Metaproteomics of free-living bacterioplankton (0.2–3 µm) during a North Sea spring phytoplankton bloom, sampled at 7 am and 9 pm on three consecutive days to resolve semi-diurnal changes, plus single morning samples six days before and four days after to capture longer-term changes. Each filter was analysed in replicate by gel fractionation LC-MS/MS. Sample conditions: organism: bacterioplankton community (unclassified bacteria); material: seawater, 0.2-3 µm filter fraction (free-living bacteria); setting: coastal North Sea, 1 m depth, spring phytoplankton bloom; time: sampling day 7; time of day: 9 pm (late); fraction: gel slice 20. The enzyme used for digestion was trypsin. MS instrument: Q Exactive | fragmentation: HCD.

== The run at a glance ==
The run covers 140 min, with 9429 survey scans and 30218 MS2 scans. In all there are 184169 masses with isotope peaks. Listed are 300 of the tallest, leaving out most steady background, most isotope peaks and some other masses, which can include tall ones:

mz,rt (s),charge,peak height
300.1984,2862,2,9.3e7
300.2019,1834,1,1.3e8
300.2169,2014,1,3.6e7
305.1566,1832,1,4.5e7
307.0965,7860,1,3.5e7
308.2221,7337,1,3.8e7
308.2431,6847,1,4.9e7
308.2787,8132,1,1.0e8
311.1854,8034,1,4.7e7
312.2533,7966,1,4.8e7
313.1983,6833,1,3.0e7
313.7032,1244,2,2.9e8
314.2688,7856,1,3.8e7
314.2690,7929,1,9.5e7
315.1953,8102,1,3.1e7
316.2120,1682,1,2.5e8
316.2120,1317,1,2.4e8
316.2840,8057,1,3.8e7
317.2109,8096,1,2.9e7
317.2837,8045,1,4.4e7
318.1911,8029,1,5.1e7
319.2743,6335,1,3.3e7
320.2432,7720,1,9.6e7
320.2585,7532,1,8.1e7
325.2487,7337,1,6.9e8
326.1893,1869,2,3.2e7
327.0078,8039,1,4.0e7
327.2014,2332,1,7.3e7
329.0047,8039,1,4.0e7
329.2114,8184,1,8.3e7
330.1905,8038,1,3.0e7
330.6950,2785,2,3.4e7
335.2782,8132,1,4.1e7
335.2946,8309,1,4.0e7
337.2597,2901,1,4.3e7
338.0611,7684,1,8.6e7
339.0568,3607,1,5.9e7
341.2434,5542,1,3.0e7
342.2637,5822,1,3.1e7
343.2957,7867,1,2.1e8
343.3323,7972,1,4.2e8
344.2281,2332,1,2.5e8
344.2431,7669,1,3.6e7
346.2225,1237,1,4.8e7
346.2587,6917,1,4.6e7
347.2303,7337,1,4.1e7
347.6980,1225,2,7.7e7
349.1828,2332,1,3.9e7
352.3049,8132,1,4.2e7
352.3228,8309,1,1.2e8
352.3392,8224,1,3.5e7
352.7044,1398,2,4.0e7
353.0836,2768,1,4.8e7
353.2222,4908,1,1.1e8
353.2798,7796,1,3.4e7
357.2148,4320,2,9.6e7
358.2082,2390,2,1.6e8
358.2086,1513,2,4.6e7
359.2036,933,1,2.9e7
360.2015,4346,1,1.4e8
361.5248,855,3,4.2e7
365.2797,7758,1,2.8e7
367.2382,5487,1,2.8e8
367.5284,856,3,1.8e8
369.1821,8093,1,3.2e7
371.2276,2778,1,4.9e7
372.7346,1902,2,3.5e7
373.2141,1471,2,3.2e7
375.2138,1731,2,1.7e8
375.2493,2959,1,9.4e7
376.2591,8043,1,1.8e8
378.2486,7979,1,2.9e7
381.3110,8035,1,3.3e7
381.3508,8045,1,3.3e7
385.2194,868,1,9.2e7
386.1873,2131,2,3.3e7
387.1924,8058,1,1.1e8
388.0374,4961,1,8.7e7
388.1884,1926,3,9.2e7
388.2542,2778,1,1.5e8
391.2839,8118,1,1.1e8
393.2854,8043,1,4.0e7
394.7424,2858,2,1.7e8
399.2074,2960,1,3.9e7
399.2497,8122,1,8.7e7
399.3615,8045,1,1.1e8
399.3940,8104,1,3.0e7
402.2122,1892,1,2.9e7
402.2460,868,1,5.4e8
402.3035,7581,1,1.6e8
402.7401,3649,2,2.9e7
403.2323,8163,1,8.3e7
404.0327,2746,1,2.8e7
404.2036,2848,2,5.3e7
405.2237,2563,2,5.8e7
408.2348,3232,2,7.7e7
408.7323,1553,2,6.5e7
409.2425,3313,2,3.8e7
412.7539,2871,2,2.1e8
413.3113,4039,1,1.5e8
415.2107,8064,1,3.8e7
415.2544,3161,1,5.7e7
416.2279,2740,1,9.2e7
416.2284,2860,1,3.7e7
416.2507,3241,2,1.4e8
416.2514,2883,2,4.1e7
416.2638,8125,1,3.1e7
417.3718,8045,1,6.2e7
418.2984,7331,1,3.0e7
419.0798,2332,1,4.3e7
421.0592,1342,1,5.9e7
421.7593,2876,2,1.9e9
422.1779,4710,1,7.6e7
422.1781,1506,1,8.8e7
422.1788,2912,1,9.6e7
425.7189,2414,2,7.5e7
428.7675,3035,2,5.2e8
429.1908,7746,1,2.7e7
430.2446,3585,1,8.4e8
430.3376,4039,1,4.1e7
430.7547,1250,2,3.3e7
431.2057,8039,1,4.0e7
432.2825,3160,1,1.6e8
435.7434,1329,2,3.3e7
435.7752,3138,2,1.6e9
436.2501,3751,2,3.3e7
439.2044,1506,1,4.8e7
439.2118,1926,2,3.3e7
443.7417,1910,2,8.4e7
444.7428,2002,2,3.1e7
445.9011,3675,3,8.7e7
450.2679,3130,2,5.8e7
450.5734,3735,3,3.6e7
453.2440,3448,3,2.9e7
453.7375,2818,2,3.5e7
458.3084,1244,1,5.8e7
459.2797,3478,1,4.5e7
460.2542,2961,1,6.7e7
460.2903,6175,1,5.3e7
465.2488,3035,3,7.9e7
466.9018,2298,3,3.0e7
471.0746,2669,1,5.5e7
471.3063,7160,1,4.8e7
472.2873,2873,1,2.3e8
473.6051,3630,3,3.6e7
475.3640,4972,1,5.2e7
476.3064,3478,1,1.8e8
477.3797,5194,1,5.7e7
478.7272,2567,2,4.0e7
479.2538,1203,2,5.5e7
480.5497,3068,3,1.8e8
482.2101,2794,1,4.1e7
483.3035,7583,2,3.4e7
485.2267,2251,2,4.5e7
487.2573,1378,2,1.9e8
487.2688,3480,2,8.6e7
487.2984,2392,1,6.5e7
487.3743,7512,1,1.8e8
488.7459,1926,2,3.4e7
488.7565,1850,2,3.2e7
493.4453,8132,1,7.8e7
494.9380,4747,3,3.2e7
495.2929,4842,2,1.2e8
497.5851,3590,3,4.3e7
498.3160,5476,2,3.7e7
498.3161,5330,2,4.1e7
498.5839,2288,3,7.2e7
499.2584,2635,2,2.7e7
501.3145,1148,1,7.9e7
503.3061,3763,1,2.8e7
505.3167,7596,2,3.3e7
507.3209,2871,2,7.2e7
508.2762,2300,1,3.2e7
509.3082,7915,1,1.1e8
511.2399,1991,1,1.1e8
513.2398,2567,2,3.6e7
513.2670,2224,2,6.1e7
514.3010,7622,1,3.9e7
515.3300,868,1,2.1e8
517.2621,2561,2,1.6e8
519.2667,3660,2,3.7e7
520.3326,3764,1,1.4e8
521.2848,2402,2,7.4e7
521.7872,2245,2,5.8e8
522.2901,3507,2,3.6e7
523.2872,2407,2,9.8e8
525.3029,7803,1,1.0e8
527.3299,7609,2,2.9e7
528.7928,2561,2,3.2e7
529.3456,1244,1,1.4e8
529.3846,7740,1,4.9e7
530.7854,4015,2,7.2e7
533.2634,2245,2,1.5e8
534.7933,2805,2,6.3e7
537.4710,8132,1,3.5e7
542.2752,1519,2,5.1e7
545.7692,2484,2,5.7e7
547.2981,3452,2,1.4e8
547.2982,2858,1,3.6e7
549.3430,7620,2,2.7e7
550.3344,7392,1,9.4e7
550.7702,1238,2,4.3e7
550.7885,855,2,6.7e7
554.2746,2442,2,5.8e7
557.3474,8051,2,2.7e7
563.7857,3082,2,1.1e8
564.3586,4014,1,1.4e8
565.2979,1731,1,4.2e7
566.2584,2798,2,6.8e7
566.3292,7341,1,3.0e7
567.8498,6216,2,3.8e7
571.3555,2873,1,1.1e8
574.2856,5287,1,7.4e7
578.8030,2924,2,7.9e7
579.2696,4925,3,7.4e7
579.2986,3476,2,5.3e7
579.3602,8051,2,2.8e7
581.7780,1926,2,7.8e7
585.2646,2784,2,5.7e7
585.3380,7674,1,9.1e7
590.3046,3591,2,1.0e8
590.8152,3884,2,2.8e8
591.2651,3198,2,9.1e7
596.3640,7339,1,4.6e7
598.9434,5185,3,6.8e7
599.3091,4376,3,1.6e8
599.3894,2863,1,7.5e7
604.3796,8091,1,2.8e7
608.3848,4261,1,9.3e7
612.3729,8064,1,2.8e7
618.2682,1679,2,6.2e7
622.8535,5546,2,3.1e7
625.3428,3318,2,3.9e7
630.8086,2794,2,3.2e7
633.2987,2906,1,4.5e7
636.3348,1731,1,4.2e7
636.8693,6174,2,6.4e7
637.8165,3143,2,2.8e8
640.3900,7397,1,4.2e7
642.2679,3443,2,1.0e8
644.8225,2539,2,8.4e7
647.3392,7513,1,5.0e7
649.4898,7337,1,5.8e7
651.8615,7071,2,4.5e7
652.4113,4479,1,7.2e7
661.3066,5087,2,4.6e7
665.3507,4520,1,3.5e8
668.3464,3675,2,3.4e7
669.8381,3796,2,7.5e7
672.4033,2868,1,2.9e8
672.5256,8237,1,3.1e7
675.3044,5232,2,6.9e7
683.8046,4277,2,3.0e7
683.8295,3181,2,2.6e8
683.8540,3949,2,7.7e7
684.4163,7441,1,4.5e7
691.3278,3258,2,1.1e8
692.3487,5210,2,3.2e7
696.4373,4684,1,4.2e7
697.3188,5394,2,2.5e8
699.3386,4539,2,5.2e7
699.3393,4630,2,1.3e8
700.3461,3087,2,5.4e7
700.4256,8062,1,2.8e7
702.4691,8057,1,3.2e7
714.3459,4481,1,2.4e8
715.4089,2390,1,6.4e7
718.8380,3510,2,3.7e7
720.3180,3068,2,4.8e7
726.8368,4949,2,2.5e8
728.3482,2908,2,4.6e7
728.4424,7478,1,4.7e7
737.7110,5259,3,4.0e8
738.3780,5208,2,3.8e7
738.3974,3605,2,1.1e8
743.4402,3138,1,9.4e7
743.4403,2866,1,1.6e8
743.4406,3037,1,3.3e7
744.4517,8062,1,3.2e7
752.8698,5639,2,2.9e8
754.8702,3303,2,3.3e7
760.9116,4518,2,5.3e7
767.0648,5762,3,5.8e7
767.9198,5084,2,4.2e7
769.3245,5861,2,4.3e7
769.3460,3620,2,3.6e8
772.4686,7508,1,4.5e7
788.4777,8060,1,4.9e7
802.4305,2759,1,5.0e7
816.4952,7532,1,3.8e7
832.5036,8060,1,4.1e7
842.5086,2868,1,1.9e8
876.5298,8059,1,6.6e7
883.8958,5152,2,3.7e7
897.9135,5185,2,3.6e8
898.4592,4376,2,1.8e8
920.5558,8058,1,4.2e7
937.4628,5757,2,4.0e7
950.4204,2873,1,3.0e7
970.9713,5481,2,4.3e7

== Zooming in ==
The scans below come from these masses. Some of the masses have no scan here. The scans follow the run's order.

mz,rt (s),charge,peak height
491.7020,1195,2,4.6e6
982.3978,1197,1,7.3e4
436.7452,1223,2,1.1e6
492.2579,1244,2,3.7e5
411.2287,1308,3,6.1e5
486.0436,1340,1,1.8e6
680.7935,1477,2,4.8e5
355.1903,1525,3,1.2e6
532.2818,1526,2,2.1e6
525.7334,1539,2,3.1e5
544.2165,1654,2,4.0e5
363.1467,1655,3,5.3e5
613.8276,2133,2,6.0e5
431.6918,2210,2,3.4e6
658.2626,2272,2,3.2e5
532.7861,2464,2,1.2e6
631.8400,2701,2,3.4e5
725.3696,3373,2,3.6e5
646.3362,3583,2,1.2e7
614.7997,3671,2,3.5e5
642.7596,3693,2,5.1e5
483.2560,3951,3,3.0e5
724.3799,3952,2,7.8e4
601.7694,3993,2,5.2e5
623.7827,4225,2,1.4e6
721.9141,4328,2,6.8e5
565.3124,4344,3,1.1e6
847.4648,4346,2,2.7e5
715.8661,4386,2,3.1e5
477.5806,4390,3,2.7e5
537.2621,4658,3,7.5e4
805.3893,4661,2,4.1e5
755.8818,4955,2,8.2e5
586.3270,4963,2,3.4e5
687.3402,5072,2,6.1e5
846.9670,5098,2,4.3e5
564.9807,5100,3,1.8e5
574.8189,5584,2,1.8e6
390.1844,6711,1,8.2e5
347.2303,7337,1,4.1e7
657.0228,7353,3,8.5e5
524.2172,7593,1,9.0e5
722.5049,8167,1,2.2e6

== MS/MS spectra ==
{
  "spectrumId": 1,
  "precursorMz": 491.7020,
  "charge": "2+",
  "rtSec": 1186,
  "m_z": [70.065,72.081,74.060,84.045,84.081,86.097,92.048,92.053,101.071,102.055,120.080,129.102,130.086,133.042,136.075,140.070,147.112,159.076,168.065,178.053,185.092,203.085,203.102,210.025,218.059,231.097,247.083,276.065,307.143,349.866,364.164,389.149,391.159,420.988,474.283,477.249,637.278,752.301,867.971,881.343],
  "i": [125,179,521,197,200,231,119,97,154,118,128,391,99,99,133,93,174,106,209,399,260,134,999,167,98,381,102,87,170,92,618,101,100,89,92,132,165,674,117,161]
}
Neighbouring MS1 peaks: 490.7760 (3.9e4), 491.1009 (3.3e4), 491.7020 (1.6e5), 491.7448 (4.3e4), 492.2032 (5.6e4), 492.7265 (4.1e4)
Best match: TEDC[Carbamidomethyl]IGC[Carbamidomethyl]K
Conf.: high, 99%
Fragment ions: 74.06 -> a1 | 84.05 -> immonium E-H2O | 84.08 -> immonium K-NH3 | 86.10 -> immonium L/I | 102.06 -> immonium E | 129.10 -> y1-H2O | 130.09 -> y1-NH3 | 133.04 -> immonium C(cam) | 147.11 -> y1 | 203.10 -> a2 | 218.06 -> internal GC[Carbamidomethyl] | 231.10 -> b2 | 276.07 -> internal DC[Carbamidomethyl] | 307.14 -> y2 | 364.16 -> y3 | 389.15 -> internal DC[Carbamidomethyl]I | 477.25 -> y4 | 637.28 -> y5 | 752.30 -> y6 | 881.34 -> y7

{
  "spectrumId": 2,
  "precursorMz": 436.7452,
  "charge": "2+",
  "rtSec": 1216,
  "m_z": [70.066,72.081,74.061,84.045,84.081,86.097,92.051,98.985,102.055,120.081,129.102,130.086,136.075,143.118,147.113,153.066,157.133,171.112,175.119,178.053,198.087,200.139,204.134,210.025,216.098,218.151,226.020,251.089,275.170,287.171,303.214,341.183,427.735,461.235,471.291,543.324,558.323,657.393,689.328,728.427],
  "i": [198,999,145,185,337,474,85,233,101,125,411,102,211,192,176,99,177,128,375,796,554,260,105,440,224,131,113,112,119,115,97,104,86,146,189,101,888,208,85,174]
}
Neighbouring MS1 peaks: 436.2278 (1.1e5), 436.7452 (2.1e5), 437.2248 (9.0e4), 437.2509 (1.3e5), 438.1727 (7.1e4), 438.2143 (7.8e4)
Best match: GSAVSGPVAK
Conf.: high, 99%
Fragment ions: 70.07 -> immonium P | 72.08 -> immonium V | 84.08 -> immonium K-NH3 | 129.10 -> y1-H2O | 130.09 -> y1-NH3 | 143.12 -> internal AV-CO | 147.11 -> y1 | 171.11 -> internal AV | 198.09 -> b3-H2O | 200.14 -> y2-H2O | 216.10 -> b3 | 218.15 -> y2 | 341.18 -> internal VSGP | 427.74 -> parent-H2O++ | 471.29 -> y5 | 558.32 -> y6 | 657.39 -> y7 | 728.43 -> y8

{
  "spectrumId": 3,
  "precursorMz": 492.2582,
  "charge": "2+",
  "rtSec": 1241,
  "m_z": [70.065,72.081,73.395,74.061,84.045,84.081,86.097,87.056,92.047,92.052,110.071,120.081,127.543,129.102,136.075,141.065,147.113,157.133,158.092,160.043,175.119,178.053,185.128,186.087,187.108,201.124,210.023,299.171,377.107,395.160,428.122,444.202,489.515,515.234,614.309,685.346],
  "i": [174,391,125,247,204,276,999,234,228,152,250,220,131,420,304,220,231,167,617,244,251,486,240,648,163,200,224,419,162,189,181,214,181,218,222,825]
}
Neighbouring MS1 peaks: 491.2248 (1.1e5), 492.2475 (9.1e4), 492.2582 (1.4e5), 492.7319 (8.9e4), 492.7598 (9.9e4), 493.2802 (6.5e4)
Best match: NAIAVAHC[Carbamidomethyl]K
Conf.: high, 99%
Fragment ions: 72.08 -> immonium V | 84.08 -> immonium K-NH3 | 86.10 -> immonium L/I | 87.06 -> a1 | 110.07 -> immonium H | 129.10 -> y1-H2O | 147.11 -> y1 | 157.13 -> internal AI-CO | 158.09 -> a2 | 185.13 -> internal AI | 186.09 -> b2 | 299.17 -> b3 | 444.20 -> y3 | 515.23 -> y4 | 614.31 -> y5 | 685.35 -> y6

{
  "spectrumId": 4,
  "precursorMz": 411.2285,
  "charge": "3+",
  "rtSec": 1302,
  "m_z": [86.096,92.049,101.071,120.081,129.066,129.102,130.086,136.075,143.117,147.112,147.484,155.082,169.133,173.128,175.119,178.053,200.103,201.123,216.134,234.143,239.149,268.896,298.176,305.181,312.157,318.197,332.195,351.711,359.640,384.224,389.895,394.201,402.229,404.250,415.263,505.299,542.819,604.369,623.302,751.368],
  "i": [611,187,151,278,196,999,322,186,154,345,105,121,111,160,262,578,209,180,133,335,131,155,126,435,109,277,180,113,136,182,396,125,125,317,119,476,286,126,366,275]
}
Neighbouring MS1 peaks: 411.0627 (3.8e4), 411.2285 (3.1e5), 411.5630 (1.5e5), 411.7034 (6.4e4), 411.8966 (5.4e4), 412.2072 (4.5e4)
Best match: M[Oxidation]PGTKPVTVASK
Conf.: high, 99%
Fragment ions: 129.10 -> y1-H2O | 130.09 -> y1-NH3 | 147.11 -> y1 | 216.13 -> y2-H2O | 234.14 -> y2 | 298.18 -> internal PVT | 305.18 -> y3 | 384.22 -> internal PGTK | 389.90 -> parent-CH4SO+++ | 404.25 -> y4 | 415.26 -> y8++ | 505.30 -> y5 | 542.82 -> y11++ | 604.37 -> y6

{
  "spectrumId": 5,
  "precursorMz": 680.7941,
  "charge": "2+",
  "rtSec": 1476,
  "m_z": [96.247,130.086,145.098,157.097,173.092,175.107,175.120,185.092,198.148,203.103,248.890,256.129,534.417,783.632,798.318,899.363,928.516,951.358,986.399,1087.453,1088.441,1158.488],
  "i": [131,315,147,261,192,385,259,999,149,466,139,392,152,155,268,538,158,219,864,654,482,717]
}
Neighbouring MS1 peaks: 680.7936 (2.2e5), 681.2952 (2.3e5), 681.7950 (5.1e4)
Best match: TTATSTNC[Carbamidomethyl]AYDR
Conf.: high, 99%
Fragment ions: 145.10 -> internal TA-CO | 173.09 -> internal TA | 175.11 -> a2 | 175.12 -> y1 | 185.09 -> b2-H2O | 203.10 -> b2 | 256.13 -> b3-H2O | 798.32 -> y6 | 899.36 -> y7 | 986.40 -> y8 | 1087.45 -> y9 | 1158.49 -> y10

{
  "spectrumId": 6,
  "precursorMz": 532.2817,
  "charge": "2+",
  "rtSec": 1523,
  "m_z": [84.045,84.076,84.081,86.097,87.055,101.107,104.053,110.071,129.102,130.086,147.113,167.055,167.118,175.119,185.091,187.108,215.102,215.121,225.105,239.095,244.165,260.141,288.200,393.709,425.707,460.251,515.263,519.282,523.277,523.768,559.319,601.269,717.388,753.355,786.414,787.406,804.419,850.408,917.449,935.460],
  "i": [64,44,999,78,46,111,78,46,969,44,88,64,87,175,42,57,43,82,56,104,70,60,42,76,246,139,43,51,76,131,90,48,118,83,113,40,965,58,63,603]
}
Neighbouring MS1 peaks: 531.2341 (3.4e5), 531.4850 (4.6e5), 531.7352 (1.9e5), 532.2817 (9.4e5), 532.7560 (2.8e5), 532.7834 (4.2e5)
Best match: KMSGTVGVER
Conf.: high, 99%
Fragment ions: 84.05 -> immonium E-H2O | 84.08 -> immonium K-NH3 | 101.11 -> a1 | 104.05 -> immonium M | 175.12 -> y1 | 260.14 -> b2 | 393.71 -> y8-H2O++ | 460.25 -> y4 | 523.28 -> parent-H2O++ | 523.77 -> parent-NH3++ | 559.32 -> y5 | 717.39 -> y7 | 786.41 -> y8-H2O | 804.42 -> y8 | 917.45 -> y9-H2O | 935.46 -> y9

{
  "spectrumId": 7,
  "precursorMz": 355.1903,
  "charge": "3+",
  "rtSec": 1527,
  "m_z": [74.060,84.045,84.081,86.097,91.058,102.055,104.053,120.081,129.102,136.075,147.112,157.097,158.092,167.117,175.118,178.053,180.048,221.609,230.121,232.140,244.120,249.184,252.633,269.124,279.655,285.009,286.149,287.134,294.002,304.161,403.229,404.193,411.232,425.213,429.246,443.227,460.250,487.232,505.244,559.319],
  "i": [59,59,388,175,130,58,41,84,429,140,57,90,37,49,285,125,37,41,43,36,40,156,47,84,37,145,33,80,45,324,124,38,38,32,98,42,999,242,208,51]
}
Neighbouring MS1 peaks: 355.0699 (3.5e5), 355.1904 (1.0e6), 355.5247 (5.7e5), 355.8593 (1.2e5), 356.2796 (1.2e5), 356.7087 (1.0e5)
The same neutral mass as scan 6, in a different charge state and at about the same time. Shared peaks include scan 6's y1, y4 and y5.
Best match: KMSGTVGVER
Conf.: high, 99%
Fragment ions: 74.06 -> immonium T | 84.05 -> immonium E-H2O | 84.08 -> immonium K-NH3 | 102.06 -> immonium E | 104.05 -> immonium M | 129.10 -> internal VG-CO | 157.10 -> internal VG | 158.09 -> y1-NH3 | 175.12 -> y1 | 244.12 -> b5-H2O++ | 286.15 -> y2-H2O | 287.13 -> y2-NH3 | 304.16 -> y2 | 403.23 -> y3 | 404.19 -> b4 | 443.23 -> y4-NH3 | 460.25 -> y4 | 487.23 -> b5-H2O | 505.24 -> b5 | 559.32 -> y5

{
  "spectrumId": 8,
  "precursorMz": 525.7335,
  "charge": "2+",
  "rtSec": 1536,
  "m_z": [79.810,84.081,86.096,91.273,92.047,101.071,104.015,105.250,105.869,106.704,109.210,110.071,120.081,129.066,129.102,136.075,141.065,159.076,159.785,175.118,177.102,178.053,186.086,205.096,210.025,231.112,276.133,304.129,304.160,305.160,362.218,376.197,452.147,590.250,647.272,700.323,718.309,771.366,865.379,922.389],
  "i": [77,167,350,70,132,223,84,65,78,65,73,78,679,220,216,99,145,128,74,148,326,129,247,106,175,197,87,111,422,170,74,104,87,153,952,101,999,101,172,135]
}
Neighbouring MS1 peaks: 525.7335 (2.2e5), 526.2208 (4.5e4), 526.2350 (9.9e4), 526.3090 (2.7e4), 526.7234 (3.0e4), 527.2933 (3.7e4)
Best match: GAGFAGGNDER
Conf.: high, 99%
Fragment ions: 101.07 -> a2 | 120.08 -> immonium F | 129.07 -> b2 | 175.12 -> y1 | 177.10 -> internal GF-CO | 186.09 -> b3 | 205.10 -> internal GF | 276.13 -> internal AGF | 304.16 -> y2 | 590.25 -> y5 | 647.27 -> y6 | 718.31 -> y7 | 865.38 -> y8 | 922.39 -> y9

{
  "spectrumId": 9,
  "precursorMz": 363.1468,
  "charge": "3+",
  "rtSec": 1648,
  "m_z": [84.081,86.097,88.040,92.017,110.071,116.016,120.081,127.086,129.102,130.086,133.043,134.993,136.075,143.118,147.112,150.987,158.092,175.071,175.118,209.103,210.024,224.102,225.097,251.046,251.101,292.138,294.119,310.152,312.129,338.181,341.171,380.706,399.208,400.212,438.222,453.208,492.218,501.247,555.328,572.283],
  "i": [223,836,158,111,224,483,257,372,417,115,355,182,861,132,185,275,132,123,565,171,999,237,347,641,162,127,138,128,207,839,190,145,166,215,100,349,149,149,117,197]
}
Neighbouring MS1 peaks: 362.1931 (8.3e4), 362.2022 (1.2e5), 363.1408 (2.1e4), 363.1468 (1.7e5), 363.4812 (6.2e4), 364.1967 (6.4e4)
Best match: SHSYC[Carbamidomethyl]DYR
Conf.: fairly high, 95%
Fragment ions: 88.04 -> immonium D | 110.07 -> immonium H | 133.04 -> immonium C(cam) | 136.08 -> immonium Y | 158.09 -> y1-NH3 | 175.12 -> y1 | 225.10 -> b2 | 294.12 -> b3-H2O | 312.13 -> b3 | 338.18 -> y2 | 453.21 -> y3

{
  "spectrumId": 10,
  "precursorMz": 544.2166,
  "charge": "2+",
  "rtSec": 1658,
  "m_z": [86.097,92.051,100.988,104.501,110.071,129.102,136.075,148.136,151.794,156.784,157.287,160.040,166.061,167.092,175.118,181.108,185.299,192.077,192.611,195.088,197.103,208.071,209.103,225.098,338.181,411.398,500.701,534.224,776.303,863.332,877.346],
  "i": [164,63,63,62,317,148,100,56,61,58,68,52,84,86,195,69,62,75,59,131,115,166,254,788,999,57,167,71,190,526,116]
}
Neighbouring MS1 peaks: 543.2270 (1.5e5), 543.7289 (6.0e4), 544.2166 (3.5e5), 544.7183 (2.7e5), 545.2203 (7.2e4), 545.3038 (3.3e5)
Same neutral mass as scan 9, at another charge and at about the same time. Shared peaks include that scan's b2, y1 and y2.
Best match: SHSYC[Carbamidomethyl]DYR
Conf.: high, 99%
Fragment ions: 110.07 -> immonium H | 136.08 -> immonium Y | 175.12 -> y1 | 197.10 -> a2 | 225.10 -> b2 | 338.18 -> y2 | 500.70 -> y7++ | 776.30 -> y5 | 863.33 -> y6

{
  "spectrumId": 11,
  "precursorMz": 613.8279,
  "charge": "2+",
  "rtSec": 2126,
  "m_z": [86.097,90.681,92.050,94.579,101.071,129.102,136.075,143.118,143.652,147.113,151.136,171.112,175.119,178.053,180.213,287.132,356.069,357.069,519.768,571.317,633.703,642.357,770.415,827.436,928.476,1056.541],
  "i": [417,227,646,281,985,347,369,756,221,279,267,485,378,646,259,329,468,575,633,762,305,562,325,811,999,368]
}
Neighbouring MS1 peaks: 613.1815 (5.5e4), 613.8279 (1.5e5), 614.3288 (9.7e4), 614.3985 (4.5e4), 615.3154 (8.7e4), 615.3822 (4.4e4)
Best match: AVQTGQAPIGER
Conf.: high, 99%
Fragment ions: 86.10 -> immonium L/I | 101.07 -> immonium Q | 143.12 -> a2 | 171.11 -> b2 | 175.12 -> y1 | 287.13 -> y2-NH3 | 519.77 -> y10-H2O++ | 571.32 -> y5 | 642.36 -> y6 | 770.42 -> y7 | 827.44 -> y8 | 928.48 -> y9 | 1056.54 -> y10

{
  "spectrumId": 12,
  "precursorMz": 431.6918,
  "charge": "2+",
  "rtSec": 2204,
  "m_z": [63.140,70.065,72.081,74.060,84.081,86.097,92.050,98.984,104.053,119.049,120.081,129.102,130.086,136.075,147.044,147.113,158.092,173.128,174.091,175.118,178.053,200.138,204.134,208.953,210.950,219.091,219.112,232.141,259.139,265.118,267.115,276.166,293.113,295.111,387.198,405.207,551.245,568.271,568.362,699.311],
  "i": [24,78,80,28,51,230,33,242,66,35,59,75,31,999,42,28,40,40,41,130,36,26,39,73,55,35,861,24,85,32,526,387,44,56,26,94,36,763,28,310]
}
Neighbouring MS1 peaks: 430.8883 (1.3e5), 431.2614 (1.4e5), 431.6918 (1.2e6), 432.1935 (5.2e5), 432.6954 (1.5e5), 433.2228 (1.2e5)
Best match: no peptide assigned

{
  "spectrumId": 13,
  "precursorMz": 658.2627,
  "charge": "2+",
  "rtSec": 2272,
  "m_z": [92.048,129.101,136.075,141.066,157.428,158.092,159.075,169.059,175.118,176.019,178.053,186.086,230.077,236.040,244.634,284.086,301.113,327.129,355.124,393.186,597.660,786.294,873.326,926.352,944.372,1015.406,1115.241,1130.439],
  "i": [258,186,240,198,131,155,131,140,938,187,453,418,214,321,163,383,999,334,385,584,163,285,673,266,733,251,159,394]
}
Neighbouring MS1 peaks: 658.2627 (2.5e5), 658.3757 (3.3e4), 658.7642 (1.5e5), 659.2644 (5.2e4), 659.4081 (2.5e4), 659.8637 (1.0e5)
Best match: ANDAASYDDW[Dioxidation]R
Conf.: fairly high, 90%
Fragment ions: 136.08 -> immonium Y | 141.07 -> internal AS-H2O | 158.09 -> a2 | 159.08 -> internal AS | 169.06 -> b2-NH3 | 175.12 -> y1 | 186.09 -> b2 | 230.08 -> internal ND | 284.09 -> b3-NH3 | 301.11 -> b3 | 355.12 -> b4-NH3 | 393.19 -> y2 | 786.29 -> y5 | 873.33 -> y6 | 926.35 -> y7-H2O | 944.37 -> y7 | 1015.41 -> y8 | 1130.44 -> y9

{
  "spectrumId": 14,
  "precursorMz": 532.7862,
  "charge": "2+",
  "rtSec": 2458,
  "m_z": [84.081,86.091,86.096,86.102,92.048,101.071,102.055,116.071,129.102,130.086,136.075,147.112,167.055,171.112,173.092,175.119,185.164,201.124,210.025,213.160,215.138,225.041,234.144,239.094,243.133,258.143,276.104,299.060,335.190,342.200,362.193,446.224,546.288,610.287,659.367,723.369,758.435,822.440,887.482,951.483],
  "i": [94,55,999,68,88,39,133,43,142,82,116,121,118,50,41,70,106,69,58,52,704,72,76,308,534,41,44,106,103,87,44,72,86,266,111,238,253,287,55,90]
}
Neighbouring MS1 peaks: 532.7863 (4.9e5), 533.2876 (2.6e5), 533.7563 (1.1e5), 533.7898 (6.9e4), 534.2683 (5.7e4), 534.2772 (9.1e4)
Best match: LEVIM[Oxidation]QTSK
Conf.: high, 99%
Fragment ions: 84.08 -> immonium K-NH3 | 86.10 -> immonium L/I | 101.07 -> immonium Q | 102.06 -> immonium E | 129.10 -> y1-H2O | 130.09 -> y1-NH3 | 147.11 -> y1 | 185.16 -> internal VI-CO | 213.16 -> internal VI | 215.14 -> a2 | 234.14 -> y2 | 243.13 -> b2 | 335.19 -> y3 | 342.20 -> b3 | 362.19 -> y6++ | 446.22 -> y4-NH3 | 546.29 -> y5-CH4SO | 610.29 -> y5 | 659.37 -> y6-CH4SO | 723.37 -> y6 | 758.44 -> y7-CH4SO | 822.44 -> y7 | 887.48 -> y8-CH4SO | 951.48 -> y8

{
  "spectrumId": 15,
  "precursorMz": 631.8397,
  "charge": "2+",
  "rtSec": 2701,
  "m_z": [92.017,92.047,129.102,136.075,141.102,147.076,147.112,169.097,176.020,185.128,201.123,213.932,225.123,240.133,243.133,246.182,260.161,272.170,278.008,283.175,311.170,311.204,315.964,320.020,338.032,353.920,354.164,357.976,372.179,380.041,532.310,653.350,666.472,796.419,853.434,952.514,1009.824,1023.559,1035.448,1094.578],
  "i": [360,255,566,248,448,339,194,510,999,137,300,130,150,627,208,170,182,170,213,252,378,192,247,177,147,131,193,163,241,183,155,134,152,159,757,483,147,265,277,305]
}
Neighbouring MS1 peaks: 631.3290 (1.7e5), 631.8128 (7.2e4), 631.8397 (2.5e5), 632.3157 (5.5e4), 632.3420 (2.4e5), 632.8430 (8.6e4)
Best match: APAAVGTYSQAVK
Conf.: high, 99%
Fragment ions: 129.10 -> y1-H2O | 136.08 -> immonium Y | 141.10 -> a2 | 147.11 -> y1 | 169.10 -> b2 | 240.13 -> b3 | 246.18 -> y2 | 283.18 -> a4 | 311.17 -> b4 | 532.31 -> y5 | 796.42 -> y7 | 853.43 -> y8 | 952.51 -> y9 | 1023.56 -> y10 | 1094.58 -> y11

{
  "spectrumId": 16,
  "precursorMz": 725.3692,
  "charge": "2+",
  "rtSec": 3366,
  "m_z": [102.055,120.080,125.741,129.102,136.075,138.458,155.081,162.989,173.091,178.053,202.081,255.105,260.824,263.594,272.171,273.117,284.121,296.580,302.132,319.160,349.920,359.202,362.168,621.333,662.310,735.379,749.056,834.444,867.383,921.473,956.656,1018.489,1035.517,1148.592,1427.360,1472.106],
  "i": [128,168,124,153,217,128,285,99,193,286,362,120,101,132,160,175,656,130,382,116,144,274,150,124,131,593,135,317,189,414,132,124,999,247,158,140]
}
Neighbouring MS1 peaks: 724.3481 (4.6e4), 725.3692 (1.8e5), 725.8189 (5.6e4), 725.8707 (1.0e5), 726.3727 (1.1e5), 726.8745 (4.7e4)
Best match: ATEINSVNYVSPR
Conf.: high, 99%
Fragment ions: 102.06 -> immonium E | 136.08 -> immonium Y | 155.08 -> b2-H2O | 173.09 -> b2 | 202.08 -> internal NS | 272.17 -> y2 | 284.12 -> b3-H2O | 302.13 -> b3 | 359.20 -> y3 | 621.33 -> y5 | 735.38 -> y6 | 834.44 -> y7 | 921.47 -> y8 | 1018.49 -> y9-NH3 | 1035.52 -> y9 | 1148.59 -> y10

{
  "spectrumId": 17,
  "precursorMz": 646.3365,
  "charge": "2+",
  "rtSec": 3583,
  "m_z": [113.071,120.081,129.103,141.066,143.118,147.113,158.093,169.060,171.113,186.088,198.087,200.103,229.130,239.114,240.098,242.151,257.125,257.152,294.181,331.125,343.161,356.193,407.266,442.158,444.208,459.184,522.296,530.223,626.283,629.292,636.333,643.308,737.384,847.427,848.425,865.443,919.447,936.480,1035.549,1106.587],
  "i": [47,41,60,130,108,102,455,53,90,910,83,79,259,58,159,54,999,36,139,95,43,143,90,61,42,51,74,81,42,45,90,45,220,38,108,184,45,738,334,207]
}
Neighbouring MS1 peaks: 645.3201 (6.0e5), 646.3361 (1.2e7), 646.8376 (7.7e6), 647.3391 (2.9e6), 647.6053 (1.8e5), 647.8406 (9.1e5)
Best match: NAAVAQTNDIFK
Conf.: high, 99%
Fragment ions: 120.08 -> immonium F | 129.10 -> y1-H2O | 143.12 -> internal AV-CO | 147.11 -> y1 | 158.09 -> a2 | 169.06 -> b2-NH3 | 171.11 -> internal AV | 186.09 -> b2 | 200.10 -> internal AQ | 229.13 -> a3 | 239.11 -> b3-H2O | 240.10 -> b3-NH3 | 242.15 -> internal AAV | 257.13 -> b3 | 294.18 -> y2 | 331.13 -> internal TND | 343.16 -> internal NDI | 356.19 -> b4 | 407.27 -> y3 | 444.21 -> internal TNDI | 459.18 -> internal QTND | 522.30 -> y4 | 636.33 -> y5 | 737.38 -> y6 | 847.43 -> y7-H2O | 865.44 -> y7 | 919.45 -> y8-NH3 | 936.48 -> y8 | 1035.55 -> y9 | 1106.59 -> y10

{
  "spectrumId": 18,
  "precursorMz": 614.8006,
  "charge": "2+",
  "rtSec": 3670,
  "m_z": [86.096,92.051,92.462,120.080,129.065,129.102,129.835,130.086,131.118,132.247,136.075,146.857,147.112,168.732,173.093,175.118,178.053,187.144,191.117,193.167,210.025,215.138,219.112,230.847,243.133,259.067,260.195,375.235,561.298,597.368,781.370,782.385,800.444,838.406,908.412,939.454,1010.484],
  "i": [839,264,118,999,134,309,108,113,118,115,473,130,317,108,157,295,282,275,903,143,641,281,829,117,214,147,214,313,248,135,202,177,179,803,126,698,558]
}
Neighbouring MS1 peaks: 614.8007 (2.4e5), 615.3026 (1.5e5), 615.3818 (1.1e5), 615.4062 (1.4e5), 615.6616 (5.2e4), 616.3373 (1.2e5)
Best match: AFATGGYADISR
Conf.: high, 98%
Fragment ions: 86.10 -> immonium L/I | 120.08 -> immonium F | 136.08 -> immonium Y | 173.09 -> internal AT | 175.12 -> y1 | 191.12 -> a2 | 219.11 -> b2 | 375.24 -> y3 | 561.30 -> y5 | 781.37 -> y7 | 838.41 -> y8 | 939.45 -> y9 | 1010.48 -> y10

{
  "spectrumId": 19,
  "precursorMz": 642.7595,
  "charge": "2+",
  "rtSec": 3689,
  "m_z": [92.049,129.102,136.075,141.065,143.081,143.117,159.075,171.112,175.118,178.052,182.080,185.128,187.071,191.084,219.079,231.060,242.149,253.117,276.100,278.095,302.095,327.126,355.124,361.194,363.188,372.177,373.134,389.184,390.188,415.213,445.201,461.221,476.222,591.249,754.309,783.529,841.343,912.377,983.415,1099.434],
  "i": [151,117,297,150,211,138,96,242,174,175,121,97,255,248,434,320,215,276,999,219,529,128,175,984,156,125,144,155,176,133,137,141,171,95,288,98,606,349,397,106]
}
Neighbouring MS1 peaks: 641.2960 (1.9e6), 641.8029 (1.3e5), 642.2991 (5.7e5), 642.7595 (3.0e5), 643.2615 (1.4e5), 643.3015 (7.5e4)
Best match: AN[Deamidated]DAASYDDWR
Conf.: high, 98%
Fragment ions: 136.08 -> immonium Y | 143.08 -> internal AA | 159.08 -> a2 | 175.12 -> y1 | 187.07 -> b2 | 231.06 -> internal N[Deamidated]D | 302.10 -> b3 | 355.12 -> b4-H2O | 361.19 -> y2 | 373.13 -> b4 | 476.22 -> y3 | 591.25 -> y4 | 754.31 -> y5 | 841.34 -> y6 | 912.38 -> y7 | 983.42 -> y8

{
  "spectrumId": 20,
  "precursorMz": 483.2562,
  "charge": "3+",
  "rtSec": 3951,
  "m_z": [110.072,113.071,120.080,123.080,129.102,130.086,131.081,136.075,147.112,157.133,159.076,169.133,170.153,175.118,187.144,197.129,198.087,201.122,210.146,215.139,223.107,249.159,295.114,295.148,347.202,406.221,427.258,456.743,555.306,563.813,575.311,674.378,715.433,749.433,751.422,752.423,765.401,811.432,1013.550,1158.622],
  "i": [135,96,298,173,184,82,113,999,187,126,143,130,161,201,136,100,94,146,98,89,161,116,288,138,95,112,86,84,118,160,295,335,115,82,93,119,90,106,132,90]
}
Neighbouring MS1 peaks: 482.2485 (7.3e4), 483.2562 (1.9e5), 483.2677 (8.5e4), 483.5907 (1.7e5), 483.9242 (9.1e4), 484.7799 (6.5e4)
Best match: TGYLTTHVLDTAR
Conf.: high, 99%
Fragment ions: 110.07 -> immonium H | 131.08 -> a2 | 136.08 -> immonium Y | 159.08 -> b2 | 175.12 -> y1 | 187.14 -> internal LT-CO | 197.13 -> internal LT-H2O | 215.14 -> internal LT | 223.11 -> y4-NH3++ | 347.20 -> y3 | 406.22 -> y7++ | 456.74 -> y8++ | 555.31 -> y10-NH3++ | 563.81 -> y10++ | 575.31 -> y5 | 674.38 -> y6 | 811.43 -> y7

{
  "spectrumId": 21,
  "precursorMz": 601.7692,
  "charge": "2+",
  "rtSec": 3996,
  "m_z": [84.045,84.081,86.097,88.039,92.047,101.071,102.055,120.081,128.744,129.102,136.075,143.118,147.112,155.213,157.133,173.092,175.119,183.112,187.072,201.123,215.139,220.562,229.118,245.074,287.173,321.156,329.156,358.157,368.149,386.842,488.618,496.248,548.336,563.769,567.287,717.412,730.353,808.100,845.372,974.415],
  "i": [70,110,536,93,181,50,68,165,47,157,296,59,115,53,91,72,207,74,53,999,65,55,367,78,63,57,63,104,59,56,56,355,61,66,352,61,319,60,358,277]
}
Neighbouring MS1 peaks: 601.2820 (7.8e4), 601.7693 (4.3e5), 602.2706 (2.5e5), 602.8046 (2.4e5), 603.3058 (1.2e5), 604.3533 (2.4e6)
Best match: DLEDYAGTYR
Conf.: high, 99%
Fragment ions: 84.05 -> immonium E-H2O | 86.10 -> immonium L/I | 88.04 -> a1 | 102.06 -> immonium E | 136.08 -> immonium Y | 175.12 -> y1 | 201.12 -> a2 | 229.12 -> b2 | 245.07 -> internal ED | 321.16 -> y2-NH3 | 358.16 -> b3 | 496.25 -> y4 | 567.29 -> y5 | 730.35 -> y6 | 845.37 -> y7 | 974.42 -> y8

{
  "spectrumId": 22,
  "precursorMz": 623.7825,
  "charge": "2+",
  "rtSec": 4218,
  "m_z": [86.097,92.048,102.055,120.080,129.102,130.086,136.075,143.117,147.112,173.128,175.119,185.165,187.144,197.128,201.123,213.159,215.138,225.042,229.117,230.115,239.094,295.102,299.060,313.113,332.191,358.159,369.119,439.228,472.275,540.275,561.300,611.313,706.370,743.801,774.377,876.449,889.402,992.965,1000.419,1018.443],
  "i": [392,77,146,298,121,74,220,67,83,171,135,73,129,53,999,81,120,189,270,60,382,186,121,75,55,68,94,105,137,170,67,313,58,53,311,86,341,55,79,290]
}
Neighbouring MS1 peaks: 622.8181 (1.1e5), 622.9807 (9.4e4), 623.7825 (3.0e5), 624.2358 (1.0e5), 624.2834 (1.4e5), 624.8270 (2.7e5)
Best match: DLEDYATTYR
Conf.: high, 99%
Fragment ions: 86.10 -> immonium L/I | 102.06 -> immonium E | 136.08 -> immonium Y | 175.12 -> y1 | 201.12 -> a2 | 229.12 -> b2 | 358.16 -> b3 | 439.23 -> y3 | 540.28 -> y4 | 611.31 -> y5 | 774.38 -> y6 | 889.40 -> y7 | 1018.44 -> y8

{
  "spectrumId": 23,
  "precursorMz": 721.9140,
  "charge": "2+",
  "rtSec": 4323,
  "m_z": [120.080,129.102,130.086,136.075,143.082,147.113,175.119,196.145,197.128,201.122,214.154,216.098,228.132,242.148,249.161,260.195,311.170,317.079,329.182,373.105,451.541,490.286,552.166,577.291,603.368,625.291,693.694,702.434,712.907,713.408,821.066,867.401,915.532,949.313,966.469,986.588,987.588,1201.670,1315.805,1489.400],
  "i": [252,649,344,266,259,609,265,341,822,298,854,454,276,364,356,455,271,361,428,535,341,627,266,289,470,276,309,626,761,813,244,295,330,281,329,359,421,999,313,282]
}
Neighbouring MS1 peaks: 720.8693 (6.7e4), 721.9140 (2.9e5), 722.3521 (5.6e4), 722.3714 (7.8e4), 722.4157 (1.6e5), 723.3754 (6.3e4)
Best match: QLSQANVVITEIK
Conf.: high, 99%
Fragment ions: 129.10 -> y1-H2O | 130.09 -> y1-NH3 | 147.11 -> y1 | 201.12 -> internal LS | 214.15 -> a2 | 216.10 -> internal SQ | 242.15 -> b2 | 260.20 -> y2 | 311.17 -> b3-H2O | 329.18 -> b3 | 490.29 -> y4 | 603.37 -> y5 | 625.29 -> b6-NH3 | 702.43 -> y6 | 712.91 -> parent-H2O++ | 713.41 -> parent-H2O++ 13C | 986.59 -> y9 | 987.59 -> y9 13C | 1201.67 -> y11

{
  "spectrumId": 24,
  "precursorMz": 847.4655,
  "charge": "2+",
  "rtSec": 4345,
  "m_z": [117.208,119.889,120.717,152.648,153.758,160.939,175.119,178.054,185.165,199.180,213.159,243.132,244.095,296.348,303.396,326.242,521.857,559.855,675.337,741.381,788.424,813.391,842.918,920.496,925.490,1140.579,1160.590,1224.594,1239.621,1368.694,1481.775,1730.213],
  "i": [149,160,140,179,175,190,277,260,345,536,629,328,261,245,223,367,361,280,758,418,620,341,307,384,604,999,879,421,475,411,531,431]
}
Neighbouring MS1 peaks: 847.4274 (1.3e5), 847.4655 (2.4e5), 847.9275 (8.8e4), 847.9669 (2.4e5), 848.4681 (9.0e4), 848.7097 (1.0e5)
Best match: LVLEVQSHIGENTVR
Conf.: high, 99%
Fragment ions: 175.12 -> y1 | 185.17 -> a2 | 213.16 -> b2 | 243.13 -> internal LE | 244.10 -> internal EN | 326.24 -> b3 | 675.34 -> y6 | 741.38 -> y13++ | 788.42 -> y7 | 925.49 -> y8 | 1140.58 -> y10 | 1239.62 -> y11 | 1368.69 -> y12 | 1481.78 -> y13

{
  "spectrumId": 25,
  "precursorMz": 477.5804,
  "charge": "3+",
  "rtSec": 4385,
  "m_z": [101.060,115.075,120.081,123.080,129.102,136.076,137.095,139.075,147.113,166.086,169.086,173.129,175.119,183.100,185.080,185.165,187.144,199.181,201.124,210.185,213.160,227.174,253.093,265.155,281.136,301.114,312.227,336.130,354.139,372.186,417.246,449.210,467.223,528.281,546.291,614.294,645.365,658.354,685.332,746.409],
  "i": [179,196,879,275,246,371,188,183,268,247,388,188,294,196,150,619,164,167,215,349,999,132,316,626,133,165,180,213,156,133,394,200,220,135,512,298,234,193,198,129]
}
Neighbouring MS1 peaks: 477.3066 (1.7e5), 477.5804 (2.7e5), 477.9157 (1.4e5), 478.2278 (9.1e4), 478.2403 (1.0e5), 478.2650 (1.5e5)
Best match: DHTLFALSDGKVQ
Conf.: high, 99%
Fragment ions: 120.08 -> immonium F | 253.09 -> b2 | 336.13 -> b3-H2O | 354.14 -> b3 | 449.21 -> b4-H2O | 467.22 -> b4 | 528.28 -> y5-H2O | 546.29 -> y5 | 614.29 -> b5 | 658.35 -> y12++ | 685.33 -> b6 | 746.41 -> y7

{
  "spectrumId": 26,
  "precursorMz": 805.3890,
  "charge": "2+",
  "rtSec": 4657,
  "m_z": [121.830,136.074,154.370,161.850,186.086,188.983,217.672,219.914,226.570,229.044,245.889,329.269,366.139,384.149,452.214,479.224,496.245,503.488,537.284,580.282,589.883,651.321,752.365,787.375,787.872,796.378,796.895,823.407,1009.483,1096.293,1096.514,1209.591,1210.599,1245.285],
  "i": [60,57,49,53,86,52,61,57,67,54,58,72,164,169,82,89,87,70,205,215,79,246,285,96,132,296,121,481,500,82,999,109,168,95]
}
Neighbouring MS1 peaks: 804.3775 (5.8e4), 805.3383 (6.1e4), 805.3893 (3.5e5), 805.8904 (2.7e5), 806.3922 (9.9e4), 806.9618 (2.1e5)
Best match: QGNTLSWATAGGSGFR
Conf.: high, 99%
Fragment ions: 186.09 -> b2 | 384.15 -> b4-NH3 | 496.25 -> b5-H2O | 580.28 -> y6 | 651.32 -> y7 | 752.37 -> y8 | 787.38 -> b7 | 796.38 -> parent-H2O++ | 823.41 -> y9 | 1009.48 -> y10 | 1096.51 -> y11 | 1209.59 -> y12

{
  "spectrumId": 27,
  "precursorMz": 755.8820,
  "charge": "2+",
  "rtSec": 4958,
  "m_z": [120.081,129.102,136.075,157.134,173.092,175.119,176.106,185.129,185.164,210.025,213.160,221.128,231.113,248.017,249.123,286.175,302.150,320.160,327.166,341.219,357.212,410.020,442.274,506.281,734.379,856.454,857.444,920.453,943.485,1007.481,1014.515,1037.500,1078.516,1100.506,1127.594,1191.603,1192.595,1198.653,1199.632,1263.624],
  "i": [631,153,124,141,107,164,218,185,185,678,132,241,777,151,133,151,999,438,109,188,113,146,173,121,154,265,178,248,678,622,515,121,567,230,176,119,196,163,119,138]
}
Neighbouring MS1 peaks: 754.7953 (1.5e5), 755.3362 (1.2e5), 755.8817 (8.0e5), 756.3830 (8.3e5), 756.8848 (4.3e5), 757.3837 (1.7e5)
Best match: FTALASGEIDM[Oxidation]LAR
Conf.: high, 99%
Fragment ions: 120.08 -> immonium F | 157.13 -> internal AL-CO | 173.09 -> internal TA | 175.12 -> y1 | 185.13 -> internal AL | 221.13 -> a2 | 231.11 -> b2-H2O | 249.12 -> b2 | 286.18 -> internal TAL | 302.15 -> b3-H2O | 320.16 -> b3 | 357.21 -> internal TALA | 442.27 -> y4-CH4SO | 734.38 -> y6 | 856.45 -> y8-CH4SO | 920.45 -> y8 | 943.49 -> y9-CH4SO | 1007.48 -> y9 | 1014.52 -> y10-CH4SO | 1078.52 -> y10 | 1191.60 -> y11

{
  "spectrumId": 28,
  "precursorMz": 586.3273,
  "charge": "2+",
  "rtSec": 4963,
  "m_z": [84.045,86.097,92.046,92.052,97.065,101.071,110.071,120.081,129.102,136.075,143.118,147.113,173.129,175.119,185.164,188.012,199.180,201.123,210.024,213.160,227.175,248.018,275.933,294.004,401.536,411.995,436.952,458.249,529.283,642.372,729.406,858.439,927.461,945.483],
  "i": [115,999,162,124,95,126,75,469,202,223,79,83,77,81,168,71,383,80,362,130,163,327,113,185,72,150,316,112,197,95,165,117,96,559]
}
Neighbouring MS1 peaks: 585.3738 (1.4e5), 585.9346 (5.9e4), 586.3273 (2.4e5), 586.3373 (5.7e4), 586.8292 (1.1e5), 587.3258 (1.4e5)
Best match: LLSESIAPWR
Conf.: high, 99%
Fragment ions: 84.05 -> immonium E-H2O | 86.10 -> immonium L/I | 173.13 -> internal LS-CO | 175.12 -> y1 | 199.18 -> a2 | 201.12 -> internal LS | 227.18 -> b2 | 458.25 -> y3 | 529.28 -> y4 | 642.37 -> y5 | 729.41 -> y6 | 858.44 -> y7 | 927.46 -> y8-H2O | 945.48 -> y8

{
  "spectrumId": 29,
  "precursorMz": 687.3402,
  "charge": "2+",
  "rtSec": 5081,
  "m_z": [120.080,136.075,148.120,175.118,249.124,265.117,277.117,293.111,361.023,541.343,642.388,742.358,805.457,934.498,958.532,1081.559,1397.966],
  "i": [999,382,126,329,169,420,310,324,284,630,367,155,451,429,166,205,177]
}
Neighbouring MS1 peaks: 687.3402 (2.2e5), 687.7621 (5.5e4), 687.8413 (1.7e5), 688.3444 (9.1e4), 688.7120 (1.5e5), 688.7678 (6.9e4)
Best match: EYFEYTPGVLR
Conf.: high, 99%
Fragment ions: 120.08 -> immonium F | 136.08 -> immonium Y | 175.12 -> y1 | 249.12 -> internal FE-CO | 265.12 -> a2 | 277.12 -> internal FE | 293.11 -> b2 | 541.34 -> y5 | 642.39 -> y6 | 805.46 -> y7 | 934.50 -> y8 | 1081.56 -> y9

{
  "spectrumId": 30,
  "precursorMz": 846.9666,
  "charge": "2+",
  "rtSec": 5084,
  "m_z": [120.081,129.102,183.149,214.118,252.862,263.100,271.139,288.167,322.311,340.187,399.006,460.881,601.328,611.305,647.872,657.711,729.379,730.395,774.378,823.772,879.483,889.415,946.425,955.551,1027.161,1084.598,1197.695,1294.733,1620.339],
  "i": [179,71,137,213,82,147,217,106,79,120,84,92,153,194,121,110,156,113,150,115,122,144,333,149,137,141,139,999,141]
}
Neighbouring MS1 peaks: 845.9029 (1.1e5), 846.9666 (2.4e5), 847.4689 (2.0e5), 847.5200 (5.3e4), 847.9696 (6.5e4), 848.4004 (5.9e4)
Best match: VNGQPIELIQPESLR
Conf.: high, 99%
Fragment ions: 214.12 -> b2 | 271.14 -> b3 | 340.19 -> internal PIE | 601.33 -> y5 | 647.87 -> y11++ | 729.38 -> y6 | 955.55 -> y8 | 1084.60 -> y9 | 1197.70 -> y10 | 1294.73 -> y11

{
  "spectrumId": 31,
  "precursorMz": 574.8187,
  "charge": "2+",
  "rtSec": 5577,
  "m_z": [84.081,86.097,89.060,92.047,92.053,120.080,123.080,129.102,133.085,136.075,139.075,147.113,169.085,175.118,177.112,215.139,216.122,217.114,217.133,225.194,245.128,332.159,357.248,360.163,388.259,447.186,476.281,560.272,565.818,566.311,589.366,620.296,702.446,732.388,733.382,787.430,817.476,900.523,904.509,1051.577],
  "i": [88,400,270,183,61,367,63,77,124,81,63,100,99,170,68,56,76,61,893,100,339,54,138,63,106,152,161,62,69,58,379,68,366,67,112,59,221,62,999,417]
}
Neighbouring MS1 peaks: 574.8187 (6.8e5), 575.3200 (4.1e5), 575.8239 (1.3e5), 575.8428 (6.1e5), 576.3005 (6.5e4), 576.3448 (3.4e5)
Best match: PFSDIITSIR
Conf.: high, 99%
Fragment ions: 86.10 -> immonium L/I | 120.08 -> immonium F | 175.12 -> y1 | 215.14 -> internal IT | 217.13 -> a2 | 245.13 -> b2 | 332.16 -> b3 | 447.19 -> b4 | 476.28 -> y4 | 560.27 -> b5 | 565.82 -> parent-H2O++ | 566.31 -> parent-NH3++ | 589.37 -> y5 | 702.45 -> y6 | 817.48 -> y7 | 904.51 -> y8 | 1051.58 -> y9

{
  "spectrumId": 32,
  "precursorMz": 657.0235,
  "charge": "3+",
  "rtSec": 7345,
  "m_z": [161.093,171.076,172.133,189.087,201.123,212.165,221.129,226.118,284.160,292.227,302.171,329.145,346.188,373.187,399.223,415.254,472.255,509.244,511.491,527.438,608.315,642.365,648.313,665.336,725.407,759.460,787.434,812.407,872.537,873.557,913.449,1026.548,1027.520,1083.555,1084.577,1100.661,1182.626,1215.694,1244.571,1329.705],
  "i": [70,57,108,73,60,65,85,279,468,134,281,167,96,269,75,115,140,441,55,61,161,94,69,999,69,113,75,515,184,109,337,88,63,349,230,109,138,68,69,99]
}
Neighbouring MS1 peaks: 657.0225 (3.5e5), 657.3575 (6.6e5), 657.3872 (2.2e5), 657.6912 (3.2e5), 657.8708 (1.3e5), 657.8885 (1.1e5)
Best match: STILPQFVGLTFGVYNGR
Conf.: high, 99%
Fragment ions: 161.09 -> a2 | 171.08 -> b2-H2O | 189.09 -> b2 | 226.12 -> internal PQ | 284.16 -> b3-H2O | 302.17 -> b3 | 373.19 -> internal PQF | 415.25 -> b4 | 472.26 -> internal PQFV | 509.24 -> y4 | 608.32 -> y5 | 642.37 -> internal PQFVGL | 648.31 -> y6-NH3 | 665.34 -> y6 | 787.43 -> b7 | 812.41 -> y7 | 913.45 -> y8 | 1026.55 -> y9 | 1083.56 -> y10 | 1182.63 -> y11 | 1329.71 -> y12

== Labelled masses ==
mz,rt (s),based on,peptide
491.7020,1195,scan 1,TEDC[Carbamidomethyl]IGC[Carbamidomethyl]K
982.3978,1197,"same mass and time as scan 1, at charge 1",TEDC[Carbamidomethyl]IGC[Carbamidomethyl]K
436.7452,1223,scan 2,GSAVSGPVAK
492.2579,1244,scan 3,NAIAVAHC[Carbamidomethyl]K
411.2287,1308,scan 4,M[Oxidation]PGTKPVTVASK
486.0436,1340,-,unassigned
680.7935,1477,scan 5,TTATSTNC[Carbamidomethyl]AYDR
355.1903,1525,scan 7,KMSGTVGVER
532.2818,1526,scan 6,KMSGTVGVER
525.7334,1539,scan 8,GAGFAGGNDER
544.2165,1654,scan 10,SHSYC[Carbamidomethyl]DYR
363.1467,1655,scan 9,SHSYC[Carbamidomethyl]DYR
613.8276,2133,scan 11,AVQTGQAPIGER
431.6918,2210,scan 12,unassigned
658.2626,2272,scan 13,ANDAASYDDW[Dioxidation]R
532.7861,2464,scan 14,LEVIM[Oxidation]QTSK
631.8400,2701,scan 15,APAAVGTYSQAVK
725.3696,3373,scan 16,ATEINSVNYVSPR
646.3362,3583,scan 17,NAAVAQTNDIFK
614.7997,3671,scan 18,AFATGGYADISR
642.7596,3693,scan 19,AN[Deamidated]DAASYDDWR
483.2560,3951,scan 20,TGYLTTHVLDTAR
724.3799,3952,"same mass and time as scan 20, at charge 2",TGYLTTHVLDTAR
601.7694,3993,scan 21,DLEDYAGTYR
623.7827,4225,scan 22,DLEDYATTYR
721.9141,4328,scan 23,QLSQANVVITEIK
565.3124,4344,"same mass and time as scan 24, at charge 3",LVLEVQSHIGENTVR
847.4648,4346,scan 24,LVLEVQSHIGENTVR
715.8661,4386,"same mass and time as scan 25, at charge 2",DHTLFALSDGKVQ
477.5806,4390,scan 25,DHTLFALSDGKVQ
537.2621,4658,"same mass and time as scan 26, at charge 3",QGNTLSWATAGGSGFR
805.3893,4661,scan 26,QGNTLSWATAGGSGFR
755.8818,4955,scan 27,FTALASGEIDM[Oxidation]LAR
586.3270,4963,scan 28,LLSESIAPWR
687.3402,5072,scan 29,EYFEYTPGVLR
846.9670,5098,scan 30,VNGQPIELIQPESLR
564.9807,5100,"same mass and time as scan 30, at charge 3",VNGQPIELIQPESLR
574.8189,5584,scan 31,PFSDIITSIR
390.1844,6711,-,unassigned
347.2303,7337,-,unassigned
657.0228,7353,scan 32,STILPQFVGLTFGVYNGR
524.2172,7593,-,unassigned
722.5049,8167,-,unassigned